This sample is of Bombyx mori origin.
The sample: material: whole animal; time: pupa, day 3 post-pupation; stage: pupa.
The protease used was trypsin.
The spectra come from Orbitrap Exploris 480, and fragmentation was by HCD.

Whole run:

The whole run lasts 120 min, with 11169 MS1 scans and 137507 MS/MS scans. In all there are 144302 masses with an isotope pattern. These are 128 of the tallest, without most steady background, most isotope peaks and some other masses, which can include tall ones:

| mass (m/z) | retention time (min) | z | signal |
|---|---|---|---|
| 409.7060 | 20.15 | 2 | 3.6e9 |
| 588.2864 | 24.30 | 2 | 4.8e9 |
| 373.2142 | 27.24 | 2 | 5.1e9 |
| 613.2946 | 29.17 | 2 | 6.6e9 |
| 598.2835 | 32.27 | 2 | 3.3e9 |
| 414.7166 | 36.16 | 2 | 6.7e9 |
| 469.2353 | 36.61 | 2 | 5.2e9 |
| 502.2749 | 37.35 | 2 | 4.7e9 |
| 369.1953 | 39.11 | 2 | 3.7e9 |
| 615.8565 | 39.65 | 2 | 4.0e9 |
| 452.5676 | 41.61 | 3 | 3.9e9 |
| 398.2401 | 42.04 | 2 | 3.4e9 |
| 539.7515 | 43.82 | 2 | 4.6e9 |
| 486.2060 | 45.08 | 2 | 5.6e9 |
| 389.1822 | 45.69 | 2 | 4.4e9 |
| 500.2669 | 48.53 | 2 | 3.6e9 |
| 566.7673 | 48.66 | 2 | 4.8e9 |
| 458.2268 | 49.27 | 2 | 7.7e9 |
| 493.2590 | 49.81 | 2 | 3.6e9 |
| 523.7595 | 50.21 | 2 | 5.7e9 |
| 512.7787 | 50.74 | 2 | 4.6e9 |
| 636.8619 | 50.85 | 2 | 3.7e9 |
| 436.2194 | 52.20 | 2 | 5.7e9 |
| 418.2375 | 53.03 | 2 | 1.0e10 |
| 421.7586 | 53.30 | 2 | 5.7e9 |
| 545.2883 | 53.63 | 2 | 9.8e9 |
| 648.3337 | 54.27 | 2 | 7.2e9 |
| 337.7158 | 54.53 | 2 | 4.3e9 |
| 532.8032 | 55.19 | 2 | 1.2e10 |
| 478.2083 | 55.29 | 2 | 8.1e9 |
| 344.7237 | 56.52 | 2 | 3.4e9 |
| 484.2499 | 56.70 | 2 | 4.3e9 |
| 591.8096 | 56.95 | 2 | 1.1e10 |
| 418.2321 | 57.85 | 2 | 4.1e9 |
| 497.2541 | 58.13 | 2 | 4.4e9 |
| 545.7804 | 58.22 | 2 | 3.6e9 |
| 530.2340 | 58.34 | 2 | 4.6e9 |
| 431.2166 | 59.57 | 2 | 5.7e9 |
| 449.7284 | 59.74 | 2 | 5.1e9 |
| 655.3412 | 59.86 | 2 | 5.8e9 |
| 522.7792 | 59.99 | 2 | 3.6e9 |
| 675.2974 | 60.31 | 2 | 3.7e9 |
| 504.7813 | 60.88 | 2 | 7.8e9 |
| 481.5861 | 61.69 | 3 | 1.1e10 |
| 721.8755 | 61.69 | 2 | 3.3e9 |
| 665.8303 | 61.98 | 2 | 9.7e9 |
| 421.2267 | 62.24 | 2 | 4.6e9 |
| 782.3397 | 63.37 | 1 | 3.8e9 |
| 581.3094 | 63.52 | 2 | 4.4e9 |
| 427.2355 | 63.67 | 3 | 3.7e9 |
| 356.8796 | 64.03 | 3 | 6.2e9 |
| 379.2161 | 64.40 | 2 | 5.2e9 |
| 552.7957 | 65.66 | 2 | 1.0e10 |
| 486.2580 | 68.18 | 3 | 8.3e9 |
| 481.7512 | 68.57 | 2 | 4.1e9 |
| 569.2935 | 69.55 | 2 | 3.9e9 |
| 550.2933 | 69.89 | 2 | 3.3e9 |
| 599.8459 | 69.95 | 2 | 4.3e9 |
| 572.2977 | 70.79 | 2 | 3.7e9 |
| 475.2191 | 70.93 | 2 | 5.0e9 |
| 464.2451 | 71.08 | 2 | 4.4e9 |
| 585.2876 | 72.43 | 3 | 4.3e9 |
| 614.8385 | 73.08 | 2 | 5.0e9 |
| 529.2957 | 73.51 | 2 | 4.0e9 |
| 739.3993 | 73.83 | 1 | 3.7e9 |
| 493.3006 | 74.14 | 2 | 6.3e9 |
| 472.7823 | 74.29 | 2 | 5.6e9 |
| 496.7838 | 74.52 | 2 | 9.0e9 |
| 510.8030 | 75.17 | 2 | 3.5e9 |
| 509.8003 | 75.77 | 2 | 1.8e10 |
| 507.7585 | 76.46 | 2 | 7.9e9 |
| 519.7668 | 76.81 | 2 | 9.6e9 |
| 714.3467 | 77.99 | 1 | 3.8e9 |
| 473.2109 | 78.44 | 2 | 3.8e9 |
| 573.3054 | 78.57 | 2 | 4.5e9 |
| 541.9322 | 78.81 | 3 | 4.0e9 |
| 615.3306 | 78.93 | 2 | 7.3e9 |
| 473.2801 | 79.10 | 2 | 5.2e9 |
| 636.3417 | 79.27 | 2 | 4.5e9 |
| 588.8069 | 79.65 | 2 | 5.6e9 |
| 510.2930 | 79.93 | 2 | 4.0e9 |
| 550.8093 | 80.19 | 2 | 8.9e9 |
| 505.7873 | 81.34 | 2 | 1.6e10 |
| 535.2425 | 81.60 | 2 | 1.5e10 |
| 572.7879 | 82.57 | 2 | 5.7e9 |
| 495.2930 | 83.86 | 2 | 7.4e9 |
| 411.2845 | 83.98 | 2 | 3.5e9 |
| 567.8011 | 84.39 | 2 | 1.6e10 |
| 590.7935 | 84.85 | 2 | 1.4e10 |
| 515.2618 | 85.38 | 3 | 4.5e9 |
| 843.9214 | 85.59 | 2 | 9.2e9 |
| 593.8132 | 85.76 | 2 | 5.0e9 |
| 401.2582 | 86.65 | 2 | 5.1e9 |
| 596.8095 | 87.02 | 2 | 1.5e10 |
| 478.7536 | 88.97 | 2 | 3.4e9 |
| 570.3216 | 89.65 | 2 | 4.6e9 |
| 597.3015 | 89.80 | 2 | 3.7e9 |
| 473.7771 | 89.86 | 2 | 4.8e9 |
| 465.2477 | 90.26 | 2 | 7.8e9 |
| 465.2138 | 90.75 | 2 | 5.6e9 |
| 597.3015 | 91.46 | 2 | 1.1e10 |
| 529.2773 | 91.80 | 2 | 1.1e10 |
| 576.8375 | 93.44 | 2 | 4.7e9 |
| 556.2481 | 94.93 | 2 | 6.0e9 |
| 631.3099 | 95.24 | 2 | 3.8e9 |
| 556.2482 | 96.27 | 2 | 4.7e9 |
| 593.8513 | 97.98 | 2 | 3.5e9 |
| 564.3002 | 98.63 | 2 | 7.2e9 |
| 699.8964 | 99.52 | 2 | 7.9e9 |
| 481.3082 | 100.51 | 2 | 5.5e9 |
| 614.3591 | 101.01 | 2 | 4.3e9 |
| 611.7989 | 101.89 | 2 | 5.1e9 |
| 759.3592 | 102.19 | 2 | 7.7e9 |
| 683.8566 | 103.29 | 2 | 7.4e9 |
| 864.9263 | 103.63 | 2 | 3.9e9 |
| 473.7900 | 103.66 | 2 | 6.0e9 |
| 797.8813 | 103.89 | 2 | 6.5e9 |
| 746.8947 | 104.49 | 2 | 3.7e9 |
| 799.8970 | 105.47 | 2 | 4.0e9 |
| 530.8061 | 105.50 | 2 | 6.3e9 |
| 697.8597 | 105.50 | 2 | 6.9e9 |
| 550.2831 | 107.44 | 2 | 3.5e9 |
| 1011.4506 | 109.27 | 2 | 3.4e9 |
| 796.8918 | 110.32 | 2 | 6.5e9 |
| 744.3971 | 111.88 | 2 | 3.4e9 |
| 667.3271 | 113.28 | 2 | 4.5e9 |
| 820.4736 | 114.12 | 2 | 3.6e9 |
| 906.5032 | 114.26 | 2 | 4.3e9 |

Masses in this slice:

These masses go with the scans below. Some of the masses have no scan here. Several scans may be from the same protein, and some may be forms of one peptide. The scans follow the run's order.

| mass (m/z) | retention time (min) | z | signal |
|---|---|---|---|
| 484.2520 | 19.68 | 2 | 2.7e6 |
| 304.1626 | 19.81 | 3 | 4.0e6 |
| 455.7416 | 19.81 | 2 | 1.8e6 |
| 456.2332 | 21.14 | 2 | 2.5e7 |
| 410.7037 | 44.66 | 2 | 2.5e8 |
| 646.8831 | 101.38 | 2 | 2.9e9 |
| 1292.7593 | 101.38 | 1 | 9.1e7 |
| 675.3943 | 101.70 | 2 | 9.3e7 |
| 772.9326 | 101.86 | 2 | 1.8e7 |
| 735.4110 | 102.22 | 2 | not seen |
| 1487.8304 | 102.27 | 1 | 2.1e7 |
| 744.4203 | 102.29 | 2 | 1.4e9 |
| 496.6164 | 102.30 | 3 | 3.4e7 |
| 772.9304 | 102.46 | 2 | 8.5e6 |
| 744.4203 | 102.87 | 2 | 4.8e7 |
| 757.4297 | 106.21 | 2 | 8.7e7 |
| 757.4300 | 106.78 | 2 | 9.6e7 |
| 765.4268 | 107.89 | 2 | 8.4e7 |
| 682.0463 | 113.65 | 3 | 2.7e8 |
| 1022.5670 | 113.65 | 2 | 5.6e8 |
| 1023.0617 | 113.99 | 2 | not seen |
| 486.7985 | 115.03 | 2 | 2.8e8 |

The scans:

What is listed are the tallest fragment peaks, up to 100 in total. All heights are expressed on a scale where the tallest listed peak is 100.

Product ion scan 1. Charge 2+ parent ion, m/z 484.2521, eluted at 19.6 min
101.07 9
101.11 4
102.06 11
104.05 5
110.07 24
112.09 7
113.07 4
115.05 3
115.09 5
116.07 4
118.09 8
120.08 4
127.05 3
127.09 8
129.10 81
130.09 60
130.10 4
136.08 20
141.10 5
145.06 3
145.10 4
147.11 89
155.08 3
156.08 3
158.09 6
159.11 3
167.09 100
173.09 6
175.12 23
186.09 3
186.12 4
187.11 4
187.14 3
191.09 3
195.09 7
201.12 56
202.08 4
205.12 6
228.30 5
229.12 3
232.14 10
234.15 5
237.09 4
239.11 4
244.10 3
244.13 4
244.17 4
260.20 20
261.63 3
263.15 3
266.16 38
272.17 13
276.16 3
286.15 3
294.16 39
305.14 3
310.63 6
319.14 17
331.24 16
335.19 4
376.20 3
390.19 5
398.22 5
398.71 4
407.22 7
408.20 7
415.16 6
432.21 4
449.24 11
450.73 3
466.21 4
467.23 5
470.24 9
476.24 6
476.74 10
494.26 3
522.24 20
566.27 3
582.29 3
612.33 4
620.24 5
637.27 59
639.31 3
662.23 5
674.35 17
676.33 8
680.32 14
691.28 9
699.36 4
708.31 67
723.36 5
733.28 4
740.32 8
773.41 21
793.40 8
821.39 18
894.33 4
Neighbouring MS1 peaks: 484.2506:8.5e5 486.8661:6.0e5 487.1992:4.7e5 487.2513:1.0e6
Sequences that fit:
* H[Carbamidomethyl]VNNDALK (55%)
* [Carbamidomethyl]-HVNNDALK (35%)
From: Apolipophorins (A0A8R2AHC4)
Peak labels (top candidate):
147.11	y1 +K
260.20	y2 +L
331.24	y3 +A
674.35	y6 +NND
773.41	y7 +V
294.16	b2 +H[Carbamidomethyl]V
408.20	b3 +N
522.24	b4 +N
261.63	b4 2+
637.27	b5 +D
319.14	b5 2+
708.31	b6 +A
821.39	b7 +L
129.10	y1-H2O
130.09	y1-NH3
390.19	b3-H2O
620.24	b5-NH3
310.63	b5-NH3 2+
691.28	b6-NH3
167.09	a1
266.16	a2
680.32	a6
793.40	a7
415.16	int. NNDA
101.11	immonium K
110.07	immonium H

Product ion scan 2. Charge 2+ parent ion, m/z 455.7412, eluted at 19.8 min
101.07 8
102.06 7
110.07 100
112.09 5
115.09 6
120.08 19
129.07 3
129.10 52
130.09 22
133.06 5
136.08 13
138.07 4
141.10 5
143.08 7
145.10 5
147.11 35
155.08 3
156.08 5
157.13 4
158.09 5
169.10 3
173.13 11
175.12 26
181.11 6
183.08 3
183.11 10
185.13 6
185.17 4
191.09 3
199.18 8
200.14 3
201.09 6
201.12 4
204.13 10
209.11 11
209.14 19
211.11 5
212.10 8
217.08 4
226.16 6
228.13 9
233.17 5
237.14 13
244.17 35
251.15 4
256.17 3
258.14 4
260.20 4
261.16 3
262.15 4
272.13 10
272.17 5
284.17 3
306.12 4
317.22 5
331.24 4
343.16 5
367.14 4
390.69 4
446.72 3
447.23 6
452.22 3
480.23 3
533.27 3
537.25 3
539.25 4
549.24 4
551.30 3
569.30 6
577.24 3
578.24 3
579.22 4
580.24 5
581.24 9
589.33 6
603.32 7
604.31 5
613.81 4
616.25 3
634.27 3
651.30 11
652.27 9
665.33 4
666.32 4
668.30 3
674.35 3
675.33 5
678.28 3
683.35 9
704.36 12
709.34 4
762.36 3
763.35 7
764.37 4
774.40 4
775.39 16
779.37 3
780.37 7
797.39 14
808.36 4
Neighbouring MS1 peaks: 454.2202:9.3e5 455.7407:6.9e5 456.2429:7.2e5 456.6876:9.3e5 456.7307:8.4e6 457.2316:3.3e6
Sequences that fit:
* HVNNDALK (90%)
From: Apolipophorins (A0A8R2AHC4)
Peak labels:
147.11	y1 +K
260.20	y2 +L
331.24	y3 +A
674.35	y6 +NND
237.14	b2 +HV
580.24	b5 +NND
764.37	b7 +AL
129.10	y1-H2O
130.09	y1-NH3
209.14	a2
447.23	p-NH3 2+
110.07	immonium H

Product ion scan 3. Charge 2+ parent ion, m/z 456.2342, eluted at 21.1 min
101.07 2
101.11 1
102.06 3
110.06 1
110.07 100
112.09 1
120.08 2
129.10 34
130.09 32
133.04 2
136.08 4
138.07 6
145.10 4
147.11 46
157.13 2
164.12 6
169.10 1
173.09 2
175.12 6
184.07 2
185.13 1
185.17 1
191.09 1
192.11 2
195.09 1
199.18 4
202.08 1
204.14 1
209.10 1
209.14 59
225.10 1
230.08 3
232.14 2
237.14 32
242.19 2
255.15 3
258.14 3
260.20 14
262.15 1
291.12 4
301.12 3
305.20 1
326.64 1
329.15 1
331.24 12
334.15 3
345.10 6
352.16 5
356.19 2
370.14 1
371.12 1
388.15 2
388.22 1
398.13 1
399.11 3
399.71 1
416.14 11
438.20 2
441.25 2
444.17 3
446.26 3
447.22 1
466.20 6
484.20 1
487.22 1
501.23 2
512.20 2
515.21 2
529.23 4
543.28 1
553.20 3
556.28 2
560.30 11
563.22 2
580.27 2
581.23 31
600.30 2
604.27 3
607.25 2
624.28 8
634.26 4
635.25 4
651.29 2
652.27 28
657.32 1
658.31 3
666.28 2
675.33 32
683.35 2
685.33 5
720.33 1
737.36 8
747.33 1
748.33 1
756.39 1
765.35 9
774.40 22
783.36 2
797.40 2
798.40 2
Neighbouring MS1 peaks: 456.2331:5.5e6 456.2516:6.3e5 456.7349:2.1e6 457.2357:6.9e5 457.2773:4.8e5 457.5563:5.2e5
Against scan 2, this peptide measures about 0.99 Da heavier. Recurring here: scan 2's b2, y1, y2 and y3. Moved by the same mass: that scan's b5 to 581.23, b7 to 765.35, y6 to 675.33.
Sequences that fit:
* HVN[Deamidated]NDALK (99%)
From: Apolipophorins (A0A8R2AHC4)
Peak labels:
147.11	y1 +K
260.20	y2 +L
331.24	y3 +A
446.26	y4 +D
560.30	y5 +N
675.33	y6 +N[Deamidated]
774.40	y7 +V
237.14	b2 +HV
352.16	b3 +N[Deamidated]
466.20	b4 +N
581.23	b5 +D
291.12	b5 2+
652.27	b6 +A
326.64	b6 2+
765.35	b7 +L
129.10	y1-H2O
130.09	y1-NH3
242.19	y2-H2O
543.28	y5-NH3
657.32	y6-H2O
658.31	y6-NH3
756.39	y7-H2O
334.15	b3-H2O
563.22	b5-H2O
634.26	b6-H2O
748.33	b7-NH3
209.14	a2
624.28	a6
737.36	a7
447.22	p-H2O 2+
157.13	int. AL-CO
185.13	int. AL
202.08	int. N[Deamidated]N-CO
230.08	int. N[Deamidated]N
301.12	int. NDA
329.15	int. VN[Deamidated]N
345.10	int. N[Deamidated]ND
416.14	int. N[Deamidated]NDA
444.17	int. VN[Deamidated]ND
101.11	immonium K
110.07	immonium H

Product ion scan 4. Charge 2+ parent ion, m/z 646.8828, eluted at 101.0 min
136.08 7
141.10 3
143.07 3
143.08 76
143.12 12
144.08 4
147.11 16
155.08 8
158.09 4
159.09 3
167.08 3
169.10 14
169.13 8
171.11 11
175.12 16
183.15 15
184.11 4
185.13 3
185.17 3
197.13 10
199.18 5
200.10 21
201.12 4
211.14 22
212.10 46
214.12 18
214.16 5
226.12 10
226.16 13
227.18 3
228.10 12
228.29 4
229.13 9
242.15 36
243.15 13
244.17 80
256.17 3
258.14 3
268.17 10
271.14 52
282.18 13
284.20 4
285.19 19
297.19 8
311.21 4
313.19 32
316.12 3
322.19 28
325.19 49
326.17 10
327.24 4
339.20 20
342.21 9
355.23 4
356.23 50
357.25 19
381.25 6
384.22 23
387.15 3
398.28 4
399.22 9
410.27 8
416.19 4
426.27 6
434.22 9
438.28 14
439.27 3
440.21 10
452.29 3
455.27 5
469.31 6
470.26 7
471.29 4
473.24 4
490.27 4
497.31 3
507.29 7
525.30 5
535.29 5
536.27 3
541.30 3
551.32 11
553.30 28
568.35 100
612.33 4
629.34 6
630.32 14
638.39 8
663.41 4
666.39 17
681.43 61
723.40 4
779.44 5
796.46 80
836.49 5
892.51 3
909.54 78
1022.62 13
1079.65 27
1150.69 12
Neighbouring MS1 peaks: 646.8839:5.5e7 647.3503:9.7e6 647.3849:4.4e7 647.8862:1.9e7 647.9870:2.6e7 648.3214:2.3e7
Sequences that fit:
* AAAGLLDLPNLPK (99%)
From: Apolipophorins (A0A8R2AHC4)
Peak labels:
147.11	y1 +K
244.17	y2 +P
357.25	y3 +L
471.29	y4 +N
568.35	y5 +P
681.43	y6 +L
796.46	y7 +D
909.54	y8 +L
455.27	y8 2+
1022.62	y9 +L
1079.65	y10 +G
1150.69	y11 +A
143.08	b2 +AA
214.12	b3 +A
271.14	b4 +G
384.22	b5 +L
497.31	b6 +L
612.33	b7 +D
226.16	y2-H2O
551.32	y5-NH3
892.51	y8-NH3
243.15	a4
356.23	a5
469.31	a6
143.12	int. GL-CO
171.11	int. GL
183.15	int. LP-CO
184.11	int. PN-CO
199.18	int. LL-CO
200.10	int. AAG
211.14	int. LP
212.10	int. PN
227.18	int. LL
242.15	int. AGL
284.20	int. GLL
313.19	int. AAGL
325.19	int. LPN
326.17	int. DLP
342.21	int. LLD
355.23	int. AGLL
399.22	int. GLLD
440.21	int. DLPN
144.08	b2 isotope

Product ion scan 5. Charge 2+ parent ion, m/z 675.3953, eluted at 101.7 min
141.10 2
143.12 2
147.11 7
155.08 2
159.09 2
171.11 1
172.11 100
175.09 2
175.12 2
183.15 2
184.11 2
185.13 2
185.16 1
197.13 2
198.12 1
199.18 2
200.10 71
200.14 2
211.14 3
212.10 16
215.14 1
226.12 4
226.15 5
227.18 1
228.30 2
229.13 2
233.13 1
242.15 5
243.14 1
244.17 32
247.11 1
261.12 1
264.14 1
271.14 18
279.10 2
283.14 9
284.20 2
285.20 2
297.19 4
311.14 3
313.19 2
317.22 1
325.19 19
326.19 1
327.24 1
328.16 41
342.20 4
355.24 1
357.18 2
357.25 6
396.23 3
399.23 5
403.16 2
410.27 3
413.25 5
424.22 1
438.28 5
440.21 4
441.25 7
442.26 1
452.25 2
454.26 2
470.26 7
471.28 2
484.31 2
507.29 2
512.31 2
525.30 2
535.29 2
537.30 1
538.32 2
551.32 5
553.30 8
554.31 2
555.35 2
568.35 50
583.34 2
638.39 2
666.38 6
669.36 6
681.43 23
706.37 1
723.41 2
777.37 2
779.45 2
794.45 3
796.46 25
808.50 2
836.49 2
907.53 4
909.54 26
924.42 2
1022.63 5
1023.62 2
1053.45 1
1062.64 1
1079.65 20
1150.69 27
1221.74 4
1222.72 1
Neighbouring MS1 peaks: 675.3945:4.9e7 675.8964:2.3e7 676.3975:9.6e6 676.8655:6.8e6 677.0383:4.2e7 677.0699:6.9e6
Against scan 4, this peptide measures about 57.03 Da heavier. Recurring here: scan 4's y3, y5, y6, y7, y8, y9, y10 and y11. Moved by the same mass: that scan's b2 to 200.10, b3 to 271.14, b4 to 328.16, b5 to 441.25, b7 to 669.36.
Sequences that fit:
* [Carbamidomethyl]-AAAGLLDLPNLPK (75%)
From: Apolipophorins (A0A8R2AHC4), if the peptide is right
Peak labels:
147.11	y1 +K
244.17	y2 +P
357.25	y3 +L
568.35	y5 +PN
681.43	y6 +L
796.46	y7 +D
909.54	y8 +L
1022.63	y9 +L
1079.65	y10 +G
1150.69	y11 +A
200.10	b2 +[Carbamidomethyl]-AA
271.14	b3 +A
328.16	b4 +G
441.25	b5 +L
669.36	b7 +LD
226.15	y2-H2O
551.32	y5-NH3
172.11	a2
243.14	a3
413.25	a5
143.12	int. GL-CO
171.11	int. GL
183.15	int. LP-CO
184.11	int. PN-CO
199.18	int. LL-CO
211.14	int. LP
212.10	int. PN
227.18	int. LL
242.15	int. AGL
284.20	int. GLL
313.19	int. AAGL
325.19	int. LPN
342.20	int. LLD
355.24	int. AGLL
399.23	int. GLLD
438.28	int. LPNL
440.21	int. DLPN

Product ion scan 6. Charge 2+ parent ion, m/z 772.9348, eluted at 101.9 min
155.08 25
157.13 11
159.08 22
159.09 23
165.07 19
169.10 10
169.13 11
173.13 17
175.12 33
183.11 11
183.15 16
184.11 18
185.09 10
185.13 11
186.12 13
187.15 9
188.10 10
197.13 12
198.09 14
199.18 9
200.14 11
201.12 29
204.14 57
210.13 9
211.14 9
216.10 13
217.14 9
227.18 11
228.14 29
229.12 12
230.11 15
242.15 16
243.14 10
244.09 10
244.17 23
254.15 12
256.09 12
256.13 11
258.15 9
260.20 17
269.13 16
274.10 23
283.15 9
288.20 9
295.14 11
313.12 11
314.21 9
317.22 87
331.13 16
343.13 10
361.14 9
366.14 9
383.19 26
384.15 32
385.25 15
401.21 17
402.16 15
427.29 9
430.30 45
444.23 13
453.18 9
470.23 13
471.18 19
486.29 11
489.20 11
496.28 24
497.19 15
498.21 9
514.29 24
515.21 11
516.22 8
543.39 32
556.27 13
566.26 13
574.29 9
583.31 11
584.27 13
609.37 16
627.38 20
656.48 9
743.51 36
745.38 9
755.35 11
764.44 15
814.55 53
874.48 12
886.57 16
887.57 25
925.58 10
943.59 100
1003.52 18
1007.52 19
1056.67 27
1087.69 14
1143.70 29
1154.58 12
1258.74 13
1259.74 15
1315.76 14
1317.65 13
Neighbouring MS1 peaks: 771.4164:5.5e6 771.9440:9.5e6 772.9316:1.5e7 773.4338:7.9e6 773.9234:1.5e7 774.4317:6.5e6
Sequences that fit: no confident match

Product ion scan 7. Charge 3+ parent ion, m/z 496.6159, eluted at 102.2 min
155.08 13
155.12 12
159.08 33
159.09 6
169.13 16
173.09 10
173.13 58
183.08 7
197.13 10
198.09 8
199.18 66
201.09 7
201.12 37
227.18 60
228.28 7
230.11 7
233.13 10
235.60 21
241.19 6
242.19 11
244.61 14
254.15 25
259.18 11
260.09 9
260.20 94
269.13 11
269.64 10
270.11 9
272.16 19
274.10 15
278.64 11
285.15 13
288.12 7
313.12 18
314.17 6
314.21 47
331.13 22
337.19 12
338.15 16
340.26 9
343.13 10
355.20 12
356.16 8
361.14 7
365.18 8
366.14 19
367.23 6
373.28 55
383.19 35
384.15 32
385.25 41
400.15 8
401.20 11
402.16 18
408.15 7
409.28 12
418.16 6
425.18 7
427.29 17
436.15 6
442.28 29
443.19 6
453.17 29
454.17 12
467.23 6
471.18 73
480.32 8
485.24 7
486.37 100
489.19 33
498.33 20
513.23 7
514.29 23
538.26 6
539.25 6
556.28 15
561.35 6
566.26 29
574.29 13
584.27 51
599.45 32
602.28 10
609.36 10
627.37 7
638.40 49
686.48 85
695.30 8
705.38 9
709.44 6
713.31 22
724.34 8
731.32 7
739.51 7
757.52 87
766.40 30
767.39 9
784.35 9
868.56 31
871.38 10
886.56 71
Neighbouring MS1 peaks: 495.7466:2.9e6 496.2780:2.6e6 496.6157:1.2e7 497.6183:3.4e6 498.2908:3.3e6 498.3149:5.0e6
Sequences that fit:
* AGTGDSIEASILILK (99%)
From: Apolipophorins (A0A8R2AHC4)
Peak labels:
260.20	y2 +LK
373.28	y3 +I
486.37	y4 +L
599.45	y5 +I
686.48	y6 +S
757.52	y7 +A
886.56	y8 +E
230.11	b3 +AGT
402.16	b5 +GD
489.19	b6 +S
602.28	b7 +I
731.32	b8 +E
242.19	y2-H2O
739.51	y7-H2O
868.56	y8-H2O
269.13	b4-H2O
384.15	b5-H2O
471.18	b6-H2O
584.27	b7-H2O
713.31	b8-H2O
784.35	b9-H2O
871.38	b10-H2O
574.29	a7
159.08	int. GT
173.09	int. EA-CO
173.13	int. SI-CO
183.08	int. EA-H2O
199.18	int. IL-CO
201.09	int. EA
201.12	int. SI
227.18	int. IL
254.15	int. ASI-H2O
260.09	int. GDS
270.11	int. EAS-H2O
272.16	int. ASI
274.10	int. TGD
288.12	int. EAS
314.17	int. IEA
314.21	int. SIL
331.13	int. GTGD
340.26	int. ILI
361.14	int. TGDS
385.25	int. ASIL
401.20	int. SIEA
427.29	int. SILI

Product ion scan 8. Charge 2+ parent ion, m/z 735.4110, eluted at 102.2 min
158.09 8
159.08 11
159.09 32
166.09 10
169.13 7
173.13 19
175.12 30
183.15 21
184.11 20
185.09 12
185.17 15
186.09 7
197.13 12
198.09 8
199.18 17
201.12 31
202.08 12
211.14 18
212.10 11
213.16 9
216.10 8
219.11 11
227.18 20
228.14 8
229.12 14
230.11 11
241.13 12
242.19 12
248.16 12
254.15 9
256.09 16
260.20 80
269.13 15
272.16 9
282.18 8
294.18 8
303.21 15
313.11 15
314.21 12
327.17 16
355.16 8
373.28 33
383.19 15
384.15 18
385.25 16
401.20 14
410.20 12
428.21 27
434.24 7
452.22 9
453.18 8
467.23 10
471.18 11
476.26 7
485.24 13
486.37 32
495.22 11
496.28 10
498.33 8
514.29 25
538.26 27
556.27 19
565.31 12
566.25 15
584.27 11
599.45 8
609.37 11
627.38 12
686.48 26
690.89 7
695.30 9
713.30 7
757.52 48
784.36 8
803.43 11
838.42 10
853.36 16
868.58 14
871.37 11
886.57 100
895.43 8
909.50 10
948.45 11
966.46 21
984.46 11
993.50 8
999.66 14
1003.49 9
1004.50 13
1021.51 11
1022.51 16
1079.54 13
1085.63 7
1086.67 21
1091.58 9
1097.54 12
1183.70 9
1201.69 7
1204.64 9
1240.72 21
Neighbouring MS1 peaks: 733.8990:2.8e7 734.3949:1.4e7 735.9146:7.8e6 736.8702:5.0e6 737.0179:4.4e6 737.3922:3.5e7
Compared with scan 7, the neutral mass is about 18.02 Da lighter. The peaks in common include scan 7's b3, y2, y3, y4, y5, y6, y7 and y8. Moved by the same mass: that scan's b5 to 384.15, b6 to 471.18, b7 to 584.27, b8 to 713.30.
Sequences that fit:
* AGTGD[Dehydrated]SIEASILILK (85%)
From: Apolipophorins (A0A8R2AHC4)
Peak labels:
260.20	y2 +LK
373.28	y3 +I
486.37	y4 +L
599.45	y5 +I
686.48	y6 +S
757.52	y7 +A
886.57	y8 +E
999.66	y9 +I
1086.67	y10 +S
1183.70	y11 +D[Dehydrated]
1240.72	y12 +G
230.11	b3 +AGT
384.15	b5 +GD[Dehydrated]
471.18	b6 +S
584.27	b7 +I
713.30	b8 +E
784.36	b9 +A
871.37	b10 +S
984.46	b11 +I
1097.54	b12 +L
242.19	y2-H2O
690.89	y14-H2O 2+
212.10	b3-H2O
269.13	b4-H2O
453.18	b6-H2O
566.25	b7-H2O
695.30	b8-H2O
853.36	b10-H2O
966.46	b11-H2O
1079.54	b12-H2O
556.27	a7
198.09	int. GTG-H2O
216.10	int. GTG
254.15	int. ASI-H2O
256.09	int. TGD[Dehydrated]
272.16	int. ASI
313.11	int. GTGD[Dehydrated]
355.16	int. GD[Dehydrated]SI
385.25	int. ASIL
401.20	int. SIEA

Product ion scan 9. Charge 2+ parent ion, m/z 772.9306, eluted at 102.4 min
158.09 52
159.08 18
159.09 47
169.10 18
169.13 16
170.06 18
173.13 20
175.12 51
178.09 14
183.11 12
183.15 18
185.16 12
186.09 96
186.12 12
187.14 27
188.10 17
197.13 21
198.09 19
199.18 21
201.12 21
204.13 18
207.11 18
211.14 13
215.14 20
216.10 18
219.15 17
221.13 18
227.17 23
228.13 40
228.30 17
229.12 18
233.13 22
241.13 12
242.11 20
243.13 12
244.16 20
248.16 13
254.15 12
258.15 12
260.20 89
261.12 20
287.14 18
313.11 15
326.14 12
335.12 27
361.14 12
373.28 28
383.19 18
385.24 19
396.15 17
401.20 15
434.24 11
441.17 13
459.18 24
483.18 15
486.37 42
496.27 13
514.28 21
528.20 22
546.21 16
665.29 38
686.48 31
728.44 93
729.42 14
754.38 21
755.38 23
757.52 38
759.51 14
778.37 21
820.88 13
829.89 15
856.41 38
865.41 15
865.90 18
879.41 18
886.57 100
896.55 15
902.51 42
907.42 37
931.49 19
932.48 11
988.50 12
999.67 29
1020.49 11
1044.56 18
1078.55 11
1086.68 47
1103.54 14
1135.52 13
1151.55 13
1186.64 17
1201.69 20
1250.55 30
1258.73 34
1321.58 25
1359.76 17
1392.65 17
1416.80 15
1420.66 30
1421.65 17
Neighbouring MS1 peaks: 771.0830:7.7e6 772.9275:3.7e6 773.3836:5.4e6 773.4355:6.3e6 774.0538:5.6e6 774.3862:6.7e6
Against scan 7, the neutral mass is about 57.02 Da heavier. Recurring here: that scan's y2, y3, y4, y6, y7 and y8. Moved by the same mass: scan 7's b3 to 287.14, b5 to 459.18, b6 to 546.21.
Sequences that fit:
* [Carbamidomethyl]-AGTGDSIEASILILK (85%)
From: Apolipophorins (A0A8R2AHC4)
Peak labels:
260.20	y2 +LK
373.28	y3 +I
486.37	y4 +L
686.48	y6 +SI
757.52	y7 +A
886.57	y8 +E
1086.68	y10 +SI
1201.69	y11 +D
1258.73	y12 +G
1359.76	y13 +T
1416.80	y14 +G
186.09	b2 +[Carbamidomethyl]-AG
287.14	b3 +T
459.18	b5 +GD
546.21	b6 +S
326.14	b4-H2O
441.17	b5-H2O
528.20	b6-H2O
158.09	a2
198.09	int. GTG-H2O
216.10	int. GTG
361.14	int. TGDS
385.24	int. ASIL
401.20	int. SIEA

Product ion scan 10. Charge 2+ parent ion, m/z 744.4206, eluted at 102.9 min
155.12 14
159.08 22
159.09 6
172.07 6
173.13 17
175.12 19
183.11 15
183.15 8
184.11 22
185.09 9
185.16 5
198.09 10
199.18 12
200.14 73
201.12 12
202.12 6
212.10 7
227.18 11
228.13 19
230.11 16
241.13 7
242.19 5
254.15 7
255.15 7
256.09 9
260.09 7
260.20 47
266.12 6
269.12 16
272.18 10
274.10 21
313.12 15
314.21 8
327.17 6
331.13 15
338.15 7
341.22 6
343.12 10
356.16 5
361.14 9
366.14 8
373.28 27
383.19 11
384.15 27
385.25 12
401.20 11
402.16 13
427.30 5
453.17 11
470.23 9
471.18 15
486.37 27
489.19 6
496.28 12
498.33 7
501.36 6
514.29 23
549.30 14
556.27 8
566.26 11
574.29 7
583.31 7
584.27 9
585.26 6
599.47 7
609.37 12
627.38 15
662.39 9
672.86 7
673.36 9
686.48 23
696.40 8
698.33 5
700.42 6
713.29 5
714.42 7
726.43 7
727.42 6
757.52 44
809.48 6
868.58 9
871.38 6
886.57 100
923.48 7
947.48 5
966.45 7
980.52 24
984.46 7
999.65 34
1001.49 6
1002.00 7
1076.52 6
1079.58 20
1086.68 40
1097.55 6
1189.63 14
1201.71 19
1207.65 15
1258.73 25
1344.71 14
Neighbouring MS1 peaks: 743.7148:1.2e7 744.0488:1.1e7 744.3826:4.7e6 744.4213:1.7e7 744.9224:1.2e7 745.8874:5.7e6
The same neutral mass as scan 7, at another charge. The peaks in common include that scan's b5, b6, y2, y3, y4, y6, y7 and y8.
Sequences that fit:
* AGTGDSIEASILILK (99%)
From: Apolipophorins (A0A8R2AHC4)
Peak labels:
260.20	y2 +LK
373.28	y3 +I
486.37	y4 +L
686.48	y6 +SI
757.52	y7 +A
886.57	y8 +E
999.65	y9 +I
1086.68	y10 +S
1201.71	y11 +D
1258.73	y12 +G
230.11	b3 +AGT
402.16	b5 +GD
489.19	b6 +S
242.19	y2-H2O
212.10	b3-H2O
269.12	b4-H2O
384.15	b5-H2O
471.18	b6-H2O
584.27	b7-H2O
871.38	b10-H2O
984.46	b11-H2O
1097.55	b12-H2O
202.12	a3
256.09	int. TGD-H2O
260.09	int. GDS
274.10	int. TGD
314.21	int. SIL
331.13	int. GTGD
361.14	int. TGDS
385.25	int. ASIL
401.20	int. SIEA

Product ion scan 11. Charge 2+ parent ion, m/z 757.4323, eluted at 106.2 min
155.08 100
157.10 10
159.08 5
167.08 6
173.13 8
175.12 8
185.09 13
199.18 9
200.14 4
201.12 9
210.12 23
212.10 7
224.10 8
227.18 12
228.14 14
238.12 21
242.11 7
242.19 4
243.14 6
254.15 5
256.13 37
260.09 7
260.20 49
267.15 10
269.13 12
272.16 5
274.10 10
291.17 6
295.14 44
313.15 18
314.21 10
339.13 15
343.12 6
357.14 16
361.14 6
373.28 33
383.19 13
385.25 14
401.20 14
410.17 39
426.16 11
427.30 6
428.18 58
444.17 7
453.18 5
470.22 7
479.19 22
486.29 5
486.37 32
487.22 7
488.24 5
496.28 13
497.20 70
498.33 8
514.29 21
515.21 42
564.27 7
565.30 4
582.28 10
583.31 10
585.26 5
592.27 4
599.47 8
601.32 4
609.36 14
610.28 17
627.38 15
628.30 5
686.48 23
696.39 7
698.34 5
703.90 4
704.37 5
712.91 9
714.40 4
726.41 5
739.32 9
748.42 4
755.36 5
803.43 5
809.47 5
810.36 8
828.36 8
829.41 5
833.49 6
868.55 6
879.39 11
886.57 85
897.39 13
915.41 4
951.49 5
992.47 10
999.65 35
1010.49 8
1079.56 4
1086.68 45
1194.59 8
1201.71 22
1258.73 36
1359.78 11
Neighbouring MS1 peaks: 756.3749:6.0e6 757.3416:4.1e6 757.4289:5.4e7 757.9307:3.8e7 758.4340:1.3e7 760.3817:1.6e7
Against scan 10, this peptide measures about 26.02 Da heavier. The peaks in common include scan 10's y3, y4, y6, y8, y9, y10, y11 and y12. Moved by the same mass: scan 10's b5 to 428.18, b6 to 515.21.
Sequences that fit:
* [Delta:H(2)C(2)]-AGTGDSIEASILILK (90%)
From: Apolipophorins (A0A8R2AHC4)
Peak labels:
260.20	y2 +LK
373.28	y3 +I
486.37	y4 +L
686.48	y6 +SI
886.57	y8 +EA
999.65	y9 +I
1086.68	y10 +S
1201.71	y11 +D
1258.73	y12 +G
1359.78	y13 +T
155.08	b2 +[Delta:H(2)C(2)]-AG
256.13	b3 +T
313.15	b4 +G
428.18	b5 +D
515.21	b6 +S
628.30	b7 +I
915.41	b10 +EAS
242.19	y2-H2O
868.55	y8-H2O
238.12	b3-H2O
295.14	b4-H2O
410.17	b5-H2O
497.20	b6-H2O
610.28	b7-H2O
810.36	b9-H2O
897.39	b10-H2O
1010.49	b11-H2O
228.14	a3
487.22	a6
748.42	p-H2O 2+
159.08	int. GT
173.13	int. SI-CO
199.18	int. IL-CO
201.12	int. SI
227.18	int. IL
243.14	int. IE
254.15	int. ASI-H2O
260.09	int. GDS
272.16	int. ASI
274.10	int. TGD
314.21	int. SIL
361.14	int. TGDS
385.25	int. ASIL
401.20	int. SIEA

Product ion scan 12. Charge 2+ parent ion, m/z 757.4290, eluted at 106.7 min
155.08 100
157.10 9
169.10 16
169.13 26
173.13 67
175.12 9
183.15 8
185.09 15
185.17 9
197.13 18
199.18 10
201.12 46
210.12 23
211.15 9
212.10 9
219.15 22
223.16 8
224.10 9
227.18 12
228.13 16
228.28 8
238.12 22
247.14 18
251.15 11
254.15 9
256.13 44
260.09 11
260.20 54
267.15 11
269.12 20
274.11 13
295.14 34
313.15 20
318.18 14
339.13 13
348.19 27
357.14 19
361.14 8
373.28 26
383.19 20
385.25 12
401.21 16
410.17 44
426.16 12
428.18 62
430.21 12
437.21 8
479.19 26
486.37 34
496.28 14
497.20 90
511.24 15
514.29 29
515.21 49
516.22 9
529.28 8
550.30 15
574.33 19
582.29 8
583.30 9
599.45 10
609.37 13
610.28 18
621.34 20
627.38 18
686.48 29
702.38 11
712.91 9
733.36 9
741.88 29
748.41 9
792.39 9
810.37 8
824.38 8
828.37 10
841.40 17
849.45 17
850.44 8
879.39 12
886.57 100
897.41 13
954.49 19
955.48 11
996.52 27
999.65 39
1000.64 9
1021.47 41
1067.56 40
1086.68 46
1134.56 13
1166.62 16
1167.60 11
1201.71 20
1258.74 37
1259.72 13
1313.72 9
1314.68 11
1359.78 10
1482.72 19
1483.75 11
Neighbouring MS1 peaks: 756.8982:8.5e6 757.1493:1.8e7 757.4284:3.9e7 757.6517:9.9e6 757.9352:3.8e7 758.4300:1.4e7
Same precursor as scan 11. Shared peaks include that scan's y4, y6, y8, y9, y10, y11, y12 and y13.
Sequences that fit:
* [Delta:H(2)C(2)]-AGTGDSIEASILILK (90%)
From: Apolipophorins (A0A8R2AHC4)
Peak labels:
260.20	y2 +LK
373.28	y3 +I
486.37	y4 +L
599.45	y5 +I
686.48	y6 +S
886.57	y8 +EA
999.65	y9 +I
1086.68	y10 +S
1201.71	y11 +D
1258.74	y12 +G
1359.78	y13 +T
155.08	b2 +[Delta:H(2)C(2)]-AG
256.13	b3 +T
313.15	b4 +G
428.18	b5 +D
515.21	b6 +S
828.37	b9 +IEA
238.12	b3-H2O
295.14	b4-H2O
410.17	b5-H2O
497.20	b6-H2O
610.28	b7-H2O
810.37	b9-H2O
897.41	b10-H2O
228.13	a3
173.13	int. SI-CO
199.18	int. IL-CO
201.12	int. SI
227.18	int. IL
260.09	int. GDS
274.11	int. TGD
361.14	int. TGDS
385.25	int. ASIL

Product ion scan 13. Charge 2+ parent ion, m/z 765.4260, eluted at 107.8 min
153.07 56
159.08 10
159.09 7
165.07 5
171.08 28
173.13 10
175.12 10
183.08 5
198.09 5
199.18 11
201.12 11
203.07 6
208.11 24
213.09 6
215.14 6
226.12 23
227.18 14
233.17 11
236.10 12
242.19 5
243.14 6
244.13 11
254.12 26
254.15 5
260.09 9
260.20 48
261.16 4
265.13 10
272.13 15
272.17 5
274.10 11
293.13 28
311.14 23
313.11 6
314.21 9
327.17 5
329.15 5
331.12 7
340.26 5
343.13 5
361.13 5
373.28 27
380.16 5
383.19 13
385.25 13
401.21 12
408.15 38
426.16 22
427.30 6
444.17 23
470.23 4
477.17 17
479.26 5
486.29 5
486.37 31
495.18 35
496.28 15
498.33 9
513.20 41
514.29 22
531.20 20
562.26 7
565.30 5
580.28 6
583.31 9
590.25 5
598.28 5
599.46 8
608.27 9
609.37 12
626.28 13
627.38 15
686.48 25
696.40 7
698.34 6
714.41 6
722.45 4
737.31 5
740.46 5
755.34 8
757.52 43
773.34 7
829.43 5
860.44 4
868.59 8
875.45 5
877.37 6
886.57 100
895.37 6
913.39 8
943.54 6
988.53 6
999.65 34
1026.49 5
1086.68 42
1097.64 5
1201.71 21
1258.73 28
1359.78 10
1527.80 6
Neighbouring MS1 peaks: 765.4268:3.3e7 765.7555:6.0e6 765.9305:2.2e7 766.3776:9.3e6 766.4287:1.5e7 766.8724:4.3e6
Compared with scan 9, the neutral mass is about 15.01 Da lighter. Shared peaks include scan 9's y4, y6, y7, y8, y10, y11, y12 and y13. Shifted by that mass: that scan's b2 to 171.08, b3 to 272.13, b5 to 444.17, b6 to 531.20.
Sequences that fit:
* [Acetyl]-AGTGDSIEASILILK (80%)
From: Apolipophorins (A0A8R2AHC4), if the peptide is right
Peak labels:
260.20	y2 +LK
373.28	y3 +I
486.37	y4 +L
686.48	y6 +SI
757.52	y7 +A
886.57	y8 +E
999.65	y9 +I
1086.68	y10 +S
1201.71	y11 +D
1258.73	y12 +G
1359.78	y13 +T
171.08	b2 +[Acetyl]-AG
272.13	b3 +T
329.15	b4 +G
444.17	b5 +D
531.20	b6 +S
773.34	b8 +IE
242.19	y2-H2O
153.07	b2-H2O
254.12	b3-H2O
311.14	b4-H2O
426.16	b5-H2O
513.20	b6-H2O
626.28	b7-H2O
913.39	b10-H2O
244.13	a3
159.08	int. GT
173.13	int. SI-CO
199.18	int. IL-CO
201.12	int. SI
203.07	int. DS
215.14	int. IE-CO
227.18	int. IL
243.14	int. IE
260.09	int. GDS
274.10	int. TGD
314.21	int. SIL
331.12	int. GTGD
340.26	int. ILI
361.13	int. TGDS
385.25	int. ASIL
401.21	int. SIEA

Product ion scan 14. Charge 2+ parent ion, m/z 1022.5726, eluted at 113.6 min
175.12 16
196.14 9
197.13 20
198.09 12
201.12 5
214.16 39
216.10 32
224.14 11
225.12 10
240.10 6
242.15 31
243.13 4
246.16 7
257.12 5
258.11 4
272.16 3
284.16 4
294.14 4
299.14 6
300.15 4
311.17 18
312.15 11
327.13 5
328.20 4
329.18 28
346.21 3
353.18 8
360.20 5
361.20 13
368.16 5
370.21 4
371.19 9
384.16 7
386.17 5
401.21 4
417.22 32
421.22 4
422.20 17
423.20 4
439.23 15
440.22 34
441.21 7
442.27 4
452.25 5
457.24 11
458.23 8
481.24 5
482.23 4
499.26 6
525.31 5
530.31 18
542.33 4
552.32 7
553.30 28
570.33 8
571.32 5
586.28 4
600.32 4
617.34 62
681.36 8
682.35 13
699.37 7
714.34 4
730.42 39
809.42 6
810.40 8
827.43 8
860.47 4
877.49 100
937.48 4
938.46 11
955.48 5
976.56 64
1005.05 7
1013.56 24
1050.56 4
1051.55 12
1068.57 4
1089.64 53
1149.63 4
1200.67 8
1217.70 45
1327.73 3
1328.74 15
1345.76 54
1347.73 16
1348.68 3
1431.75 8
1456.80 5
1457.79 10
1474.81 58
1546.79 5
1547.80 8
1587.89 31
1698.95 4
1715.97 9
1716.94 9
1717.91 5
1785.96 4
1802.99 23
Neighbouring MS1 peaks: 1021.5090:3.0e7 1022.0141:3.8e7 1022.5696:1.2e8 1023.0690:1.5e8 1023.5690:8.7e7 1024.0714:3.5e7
Sequences that fit:
* QLSQLEQQLVFLSLGNAR (90%)
From: Apolipophorins (A0A8R2AHC4)
Peak labels:
175.12	y1 +R
246.16	y2 +A
360.20	y3 +N
417.22	y4 +G
530.31	y5 +L
617.34	y6 +S
730.42	y7 +L
877.49	y8 +F
976.56	y9 +V
1089.64	y10 +L
1217.70	y11 +Q
1345.76	y12 +Q
1474.81	y13 +E
1587.89	y14 +L
1802.99	y16 +SQ
242.15	b2 +QL
329.18	b3 +S
457.24	b4 +Q
570.33	b5 +L
699.37	b6 +E
827.43	b7 +Q
955.48	b8 +Q
1068.57	b9 +L
600.32	y6-NH3
860.47	y8-NH3
1200.67	y11-NH3
1328.74	y12-NH3
1456.80	y13-H2O
1457.79	y13-NH3
1785.96	y16-NH3
224.14	b2-H2O
225.12	b2-NH3
311.17	b3-H2O
312.15	b3-NH3
439.23	b4-H2O
440.22	b4-NH3
552.32	b5-H2O
553.30	b5-NH3
681.36	b6-H2O
682.35	b6-NH3
809.42	b7-H2O
810.40	b7-NH3
937.48	b8-H2O
938.46	b8-NH3
1050.56	b9-H2O
1051.55	b9-NH3
1149.63	b10-H2O
214.16	a2
542.33	a5
1013.56	p-H2O 2+
198.09	int. SQ-H2O
201.12	int. LS
216.10	int. SQ
240.10	int. EQ-H2O
257.12	int. QQ
258.11	int. EQ
353.18	int. QLE-H2O
368.16	int. EQQ-H2O
370.21	int. QQL
371.19	int. QLE
386.17	int. EQQ
458.23	int. SQLE
499.26	int. QLEQ

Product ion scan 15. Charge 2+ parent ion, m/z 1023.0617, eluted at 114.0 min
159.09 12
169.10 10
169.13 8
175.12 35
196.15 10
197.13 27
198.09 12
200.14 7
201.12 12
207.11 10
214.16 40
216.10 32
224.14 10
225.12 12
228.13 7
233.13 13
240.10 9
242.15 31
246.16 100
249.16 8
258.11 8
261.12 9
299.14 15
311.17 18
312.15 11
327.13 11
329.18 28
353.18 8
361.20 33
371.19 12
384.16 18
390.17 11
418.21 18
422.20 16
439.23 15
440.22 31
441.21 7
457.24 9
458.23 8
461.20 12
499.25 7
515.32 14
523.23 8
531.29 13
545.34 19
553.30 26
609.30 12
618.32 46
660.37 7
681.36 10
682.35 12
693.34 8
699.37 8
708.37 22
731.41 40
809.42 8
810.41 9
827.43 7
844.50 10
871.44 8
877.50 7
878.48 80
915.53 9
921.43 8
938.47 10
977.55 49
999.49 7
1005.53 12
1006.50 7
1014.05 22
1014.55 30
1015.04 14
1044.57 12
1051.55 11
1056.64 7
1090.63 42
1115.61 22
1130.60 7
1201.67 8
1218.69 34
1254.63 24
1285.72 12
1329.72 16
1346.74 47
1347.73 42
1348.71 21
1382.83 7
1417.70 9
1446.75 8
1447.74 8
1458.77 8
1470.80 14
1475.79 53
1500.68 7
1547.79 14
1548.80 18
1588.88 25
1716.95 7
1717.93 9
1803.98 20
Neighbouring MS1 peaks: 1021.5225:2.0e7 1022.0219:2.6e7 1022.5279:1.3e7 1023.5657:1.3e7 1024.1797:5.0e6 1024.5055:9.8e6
Relative to scan 14, this peptide measures about 0.98 Da heavier. The peaks in common include scan 14's b2, b3, b4, b6, b7, y1 and y2. Moved by the same mass: scan 14's y4 to 418.21, y5 to 531.29, y6 to 618.32, y7 to 731.41, y8 to 878.48.
Sequences that fit:
* QLSQLEQQLVFLSLGN[Deamidated]AR (99%)
From: Apolipophorins (A0A8R2AHC4)
Peak labels:
175.12	y1 +R
246.16	y2 +A
418.21	y4 +GN[Deamidated]
531.29	y5 +L
618.32	y6 +S
731.41	y7 +L
878.48	y8 +F
977.55	y9 +V
1090.63	y10 +L
1218.69	y11 +Q
1346.74	y12 +Q
1475.79	y13 +E
1588.88	y14 +L
1716.95	y15 +Q
1803.98	y16 +S
242.15	b2 +QL
329.18	b3 +S
457.24	b4 +Q
699.37	b6 +LE
827.43	b7 +Q
1201.67	y11-NH3
1329.72	y12-NH3
1458.77	y13-NH3
224.14	b2-H2O
225.12	b2-NH3
311.17	b3-H2O
312.15	b3-NH3
439.23	b4-H2O
440.22	b4-NH3
553.30	b5-NH3
681.36	b6-H2O
682.35	b6-NH3
809.42	b7-H2O
810.41	b7-NH3
938.47	b8-NH3
1051.55	b9-NH3
214.16	a2
1014.05	p-H2O 2+
1014.55	p-NH3 2+
198.09	int. SQ-H2O
201.12	int. LS
216.10	int. SQ
240.10	int. EQ-H2O
258.11	int. EQ
353.18	int. QLE-H2O
371.19	int. QLE
458.23	int. SQLE
499.25	int. QLEQ

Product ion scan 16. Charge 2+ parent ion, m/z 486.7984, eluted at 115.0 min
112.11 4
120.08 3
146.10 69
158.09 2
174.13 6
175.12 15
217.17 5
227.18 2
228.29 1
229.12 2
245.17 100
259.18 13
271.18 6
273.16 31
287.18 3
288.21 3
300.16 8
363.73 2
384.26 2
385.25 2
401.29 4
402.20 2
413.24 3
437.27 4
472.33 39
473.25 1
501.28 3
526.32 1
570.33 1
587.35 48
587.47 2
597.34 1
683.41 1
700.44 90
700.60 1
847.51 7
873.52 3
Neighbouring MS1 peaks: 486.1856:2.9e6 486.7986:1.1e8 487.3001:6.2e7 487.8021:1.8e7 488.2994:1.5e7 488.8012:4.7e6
Sequences that fit:
* [Delta:H(2)C(2)]-VFLDALLR (85%)
From: Apolipophorins (A0A8R2AHC4)
Peak labels:
175.12	y1 +R
288.21	y2 +L
401.29	y3 +L
472.33	y4 +A
587.35	y5 +D
700.44	y6 +L
847.51	y7 +F
273.16	b2 +[Delta:H(2)C(2)]-VF
501.28	b4 +LD
158.09	y1-NH3
271.18	y2-NH3
384.26	y3-NH3
570.33	y5-NH3
683.41	y6-NH3
245.17	a2
227.18	int. LL
229.12	int. LD
300.16	int. LDA
413.24	int. LDAL
120.08	immonium F

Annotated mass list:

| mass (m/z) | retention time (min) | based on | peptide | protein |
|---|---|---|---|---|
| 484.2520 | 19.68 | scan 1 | H[Carbamidomethyl]VNNDALK (site uncertain) | Apolipophorins (A0A8R2AHC4) |
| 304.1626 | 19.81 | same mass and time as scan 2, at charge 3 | HVNNDALK | Apolipophorins (A0A8R2AHC4) |
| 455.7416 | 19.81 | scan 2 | HVNNDALK | Apolipophorins (A0A8R2AHC4) |
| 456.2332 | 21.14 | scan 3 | HVN[Deamidated]NDALK | Apolipophorins (A0A8R2AHC4) |
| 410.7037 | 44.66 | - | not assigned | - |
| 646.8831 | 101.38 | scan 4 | AAAGLLDLPNLPK | Apolipophorins (A0A8R2AHC4) |
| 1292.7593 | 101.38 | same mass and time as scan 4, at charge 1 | AAAGLLDLPNLPK | Apolipophorins (A0A8R2AHC4) |
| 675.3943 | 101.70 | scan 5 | [Carbamidomethyl]-AAAGLLDLPNLPK (uncertain) | Apolipophorins (A0A8R2AHC4), if the peptide is right |
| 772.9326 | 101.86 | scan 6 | not assigned | - |
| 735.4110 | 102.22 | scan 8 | AGTGD[Dehydrated]SIEASILILK | Apolipophorins (A0A8R2AHC4) |
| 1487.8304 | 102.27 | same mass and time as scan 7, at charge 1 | AGTGDSIEASILILK | Apolipophorins (A0A8R2AHC4) |
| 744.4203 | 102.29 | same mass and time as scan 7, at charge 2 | AGTGDSIEASILILK | Apolipophorins (A0A8R2AHC4) |
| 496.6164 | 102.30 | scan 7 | AGTGDSIEASILILK | Apolipophorins (A0A8R2AHC4) |
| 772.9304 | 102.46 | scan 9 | [Carbamidomethyl]-AGTGDSIEASILILK | Apolipophorins (A0A8R2AHC4) |
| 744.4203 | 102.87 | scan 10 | AGTGDSIEASILILK | Apolipophorins (A0A8R2AHC4) |
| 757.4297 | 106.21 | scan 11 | [Delta:H(2)C(2)]-AGTGDSIEASILILK | Apolipophorins (A0A8R2AHC4) |
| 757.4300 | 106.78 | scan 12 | [Delta:H(2)C(2)]-AGTGDSIEASILILK | Apolipophorins (A0A8R2AHC4) |
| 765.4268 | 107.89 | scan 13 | [Acetyl]-AGTGDSIEASILILK (uncertain) | Apolipophorins (A0A8R2AHC4), if the peptide is right |
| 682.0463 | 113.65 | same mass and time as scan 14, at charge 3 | QLSQLEQQLVFLSLGNAR | Apolipophorins (A0A8R2AHC4) |
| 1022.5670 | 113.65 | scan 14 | QLSQLEQQLVFLSLGNAR | Apolipophorins (A0A8R2AHC4) |
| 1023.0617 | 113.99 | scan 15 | QLSQLEQQLVFLSLGN[Deamidated]AR | Apolipophorins (A0A8R2AHC4) |
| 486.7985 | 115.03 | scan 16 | [Delta:H(2)C(2)]-VFLDALLR | Apolipophorins (A0A8R2AHC4) |

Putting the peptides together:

- Scans 1, 2, 3, 4, 7, 8, 9, 10, 11, 12, 14, 15 and 16: 5 peptides of Apolipophorins (A0A8R2AHC4). These scans cover residues 348-370 and 373-411 of its 3317 residues. Scans 5 and 13 may belong here too.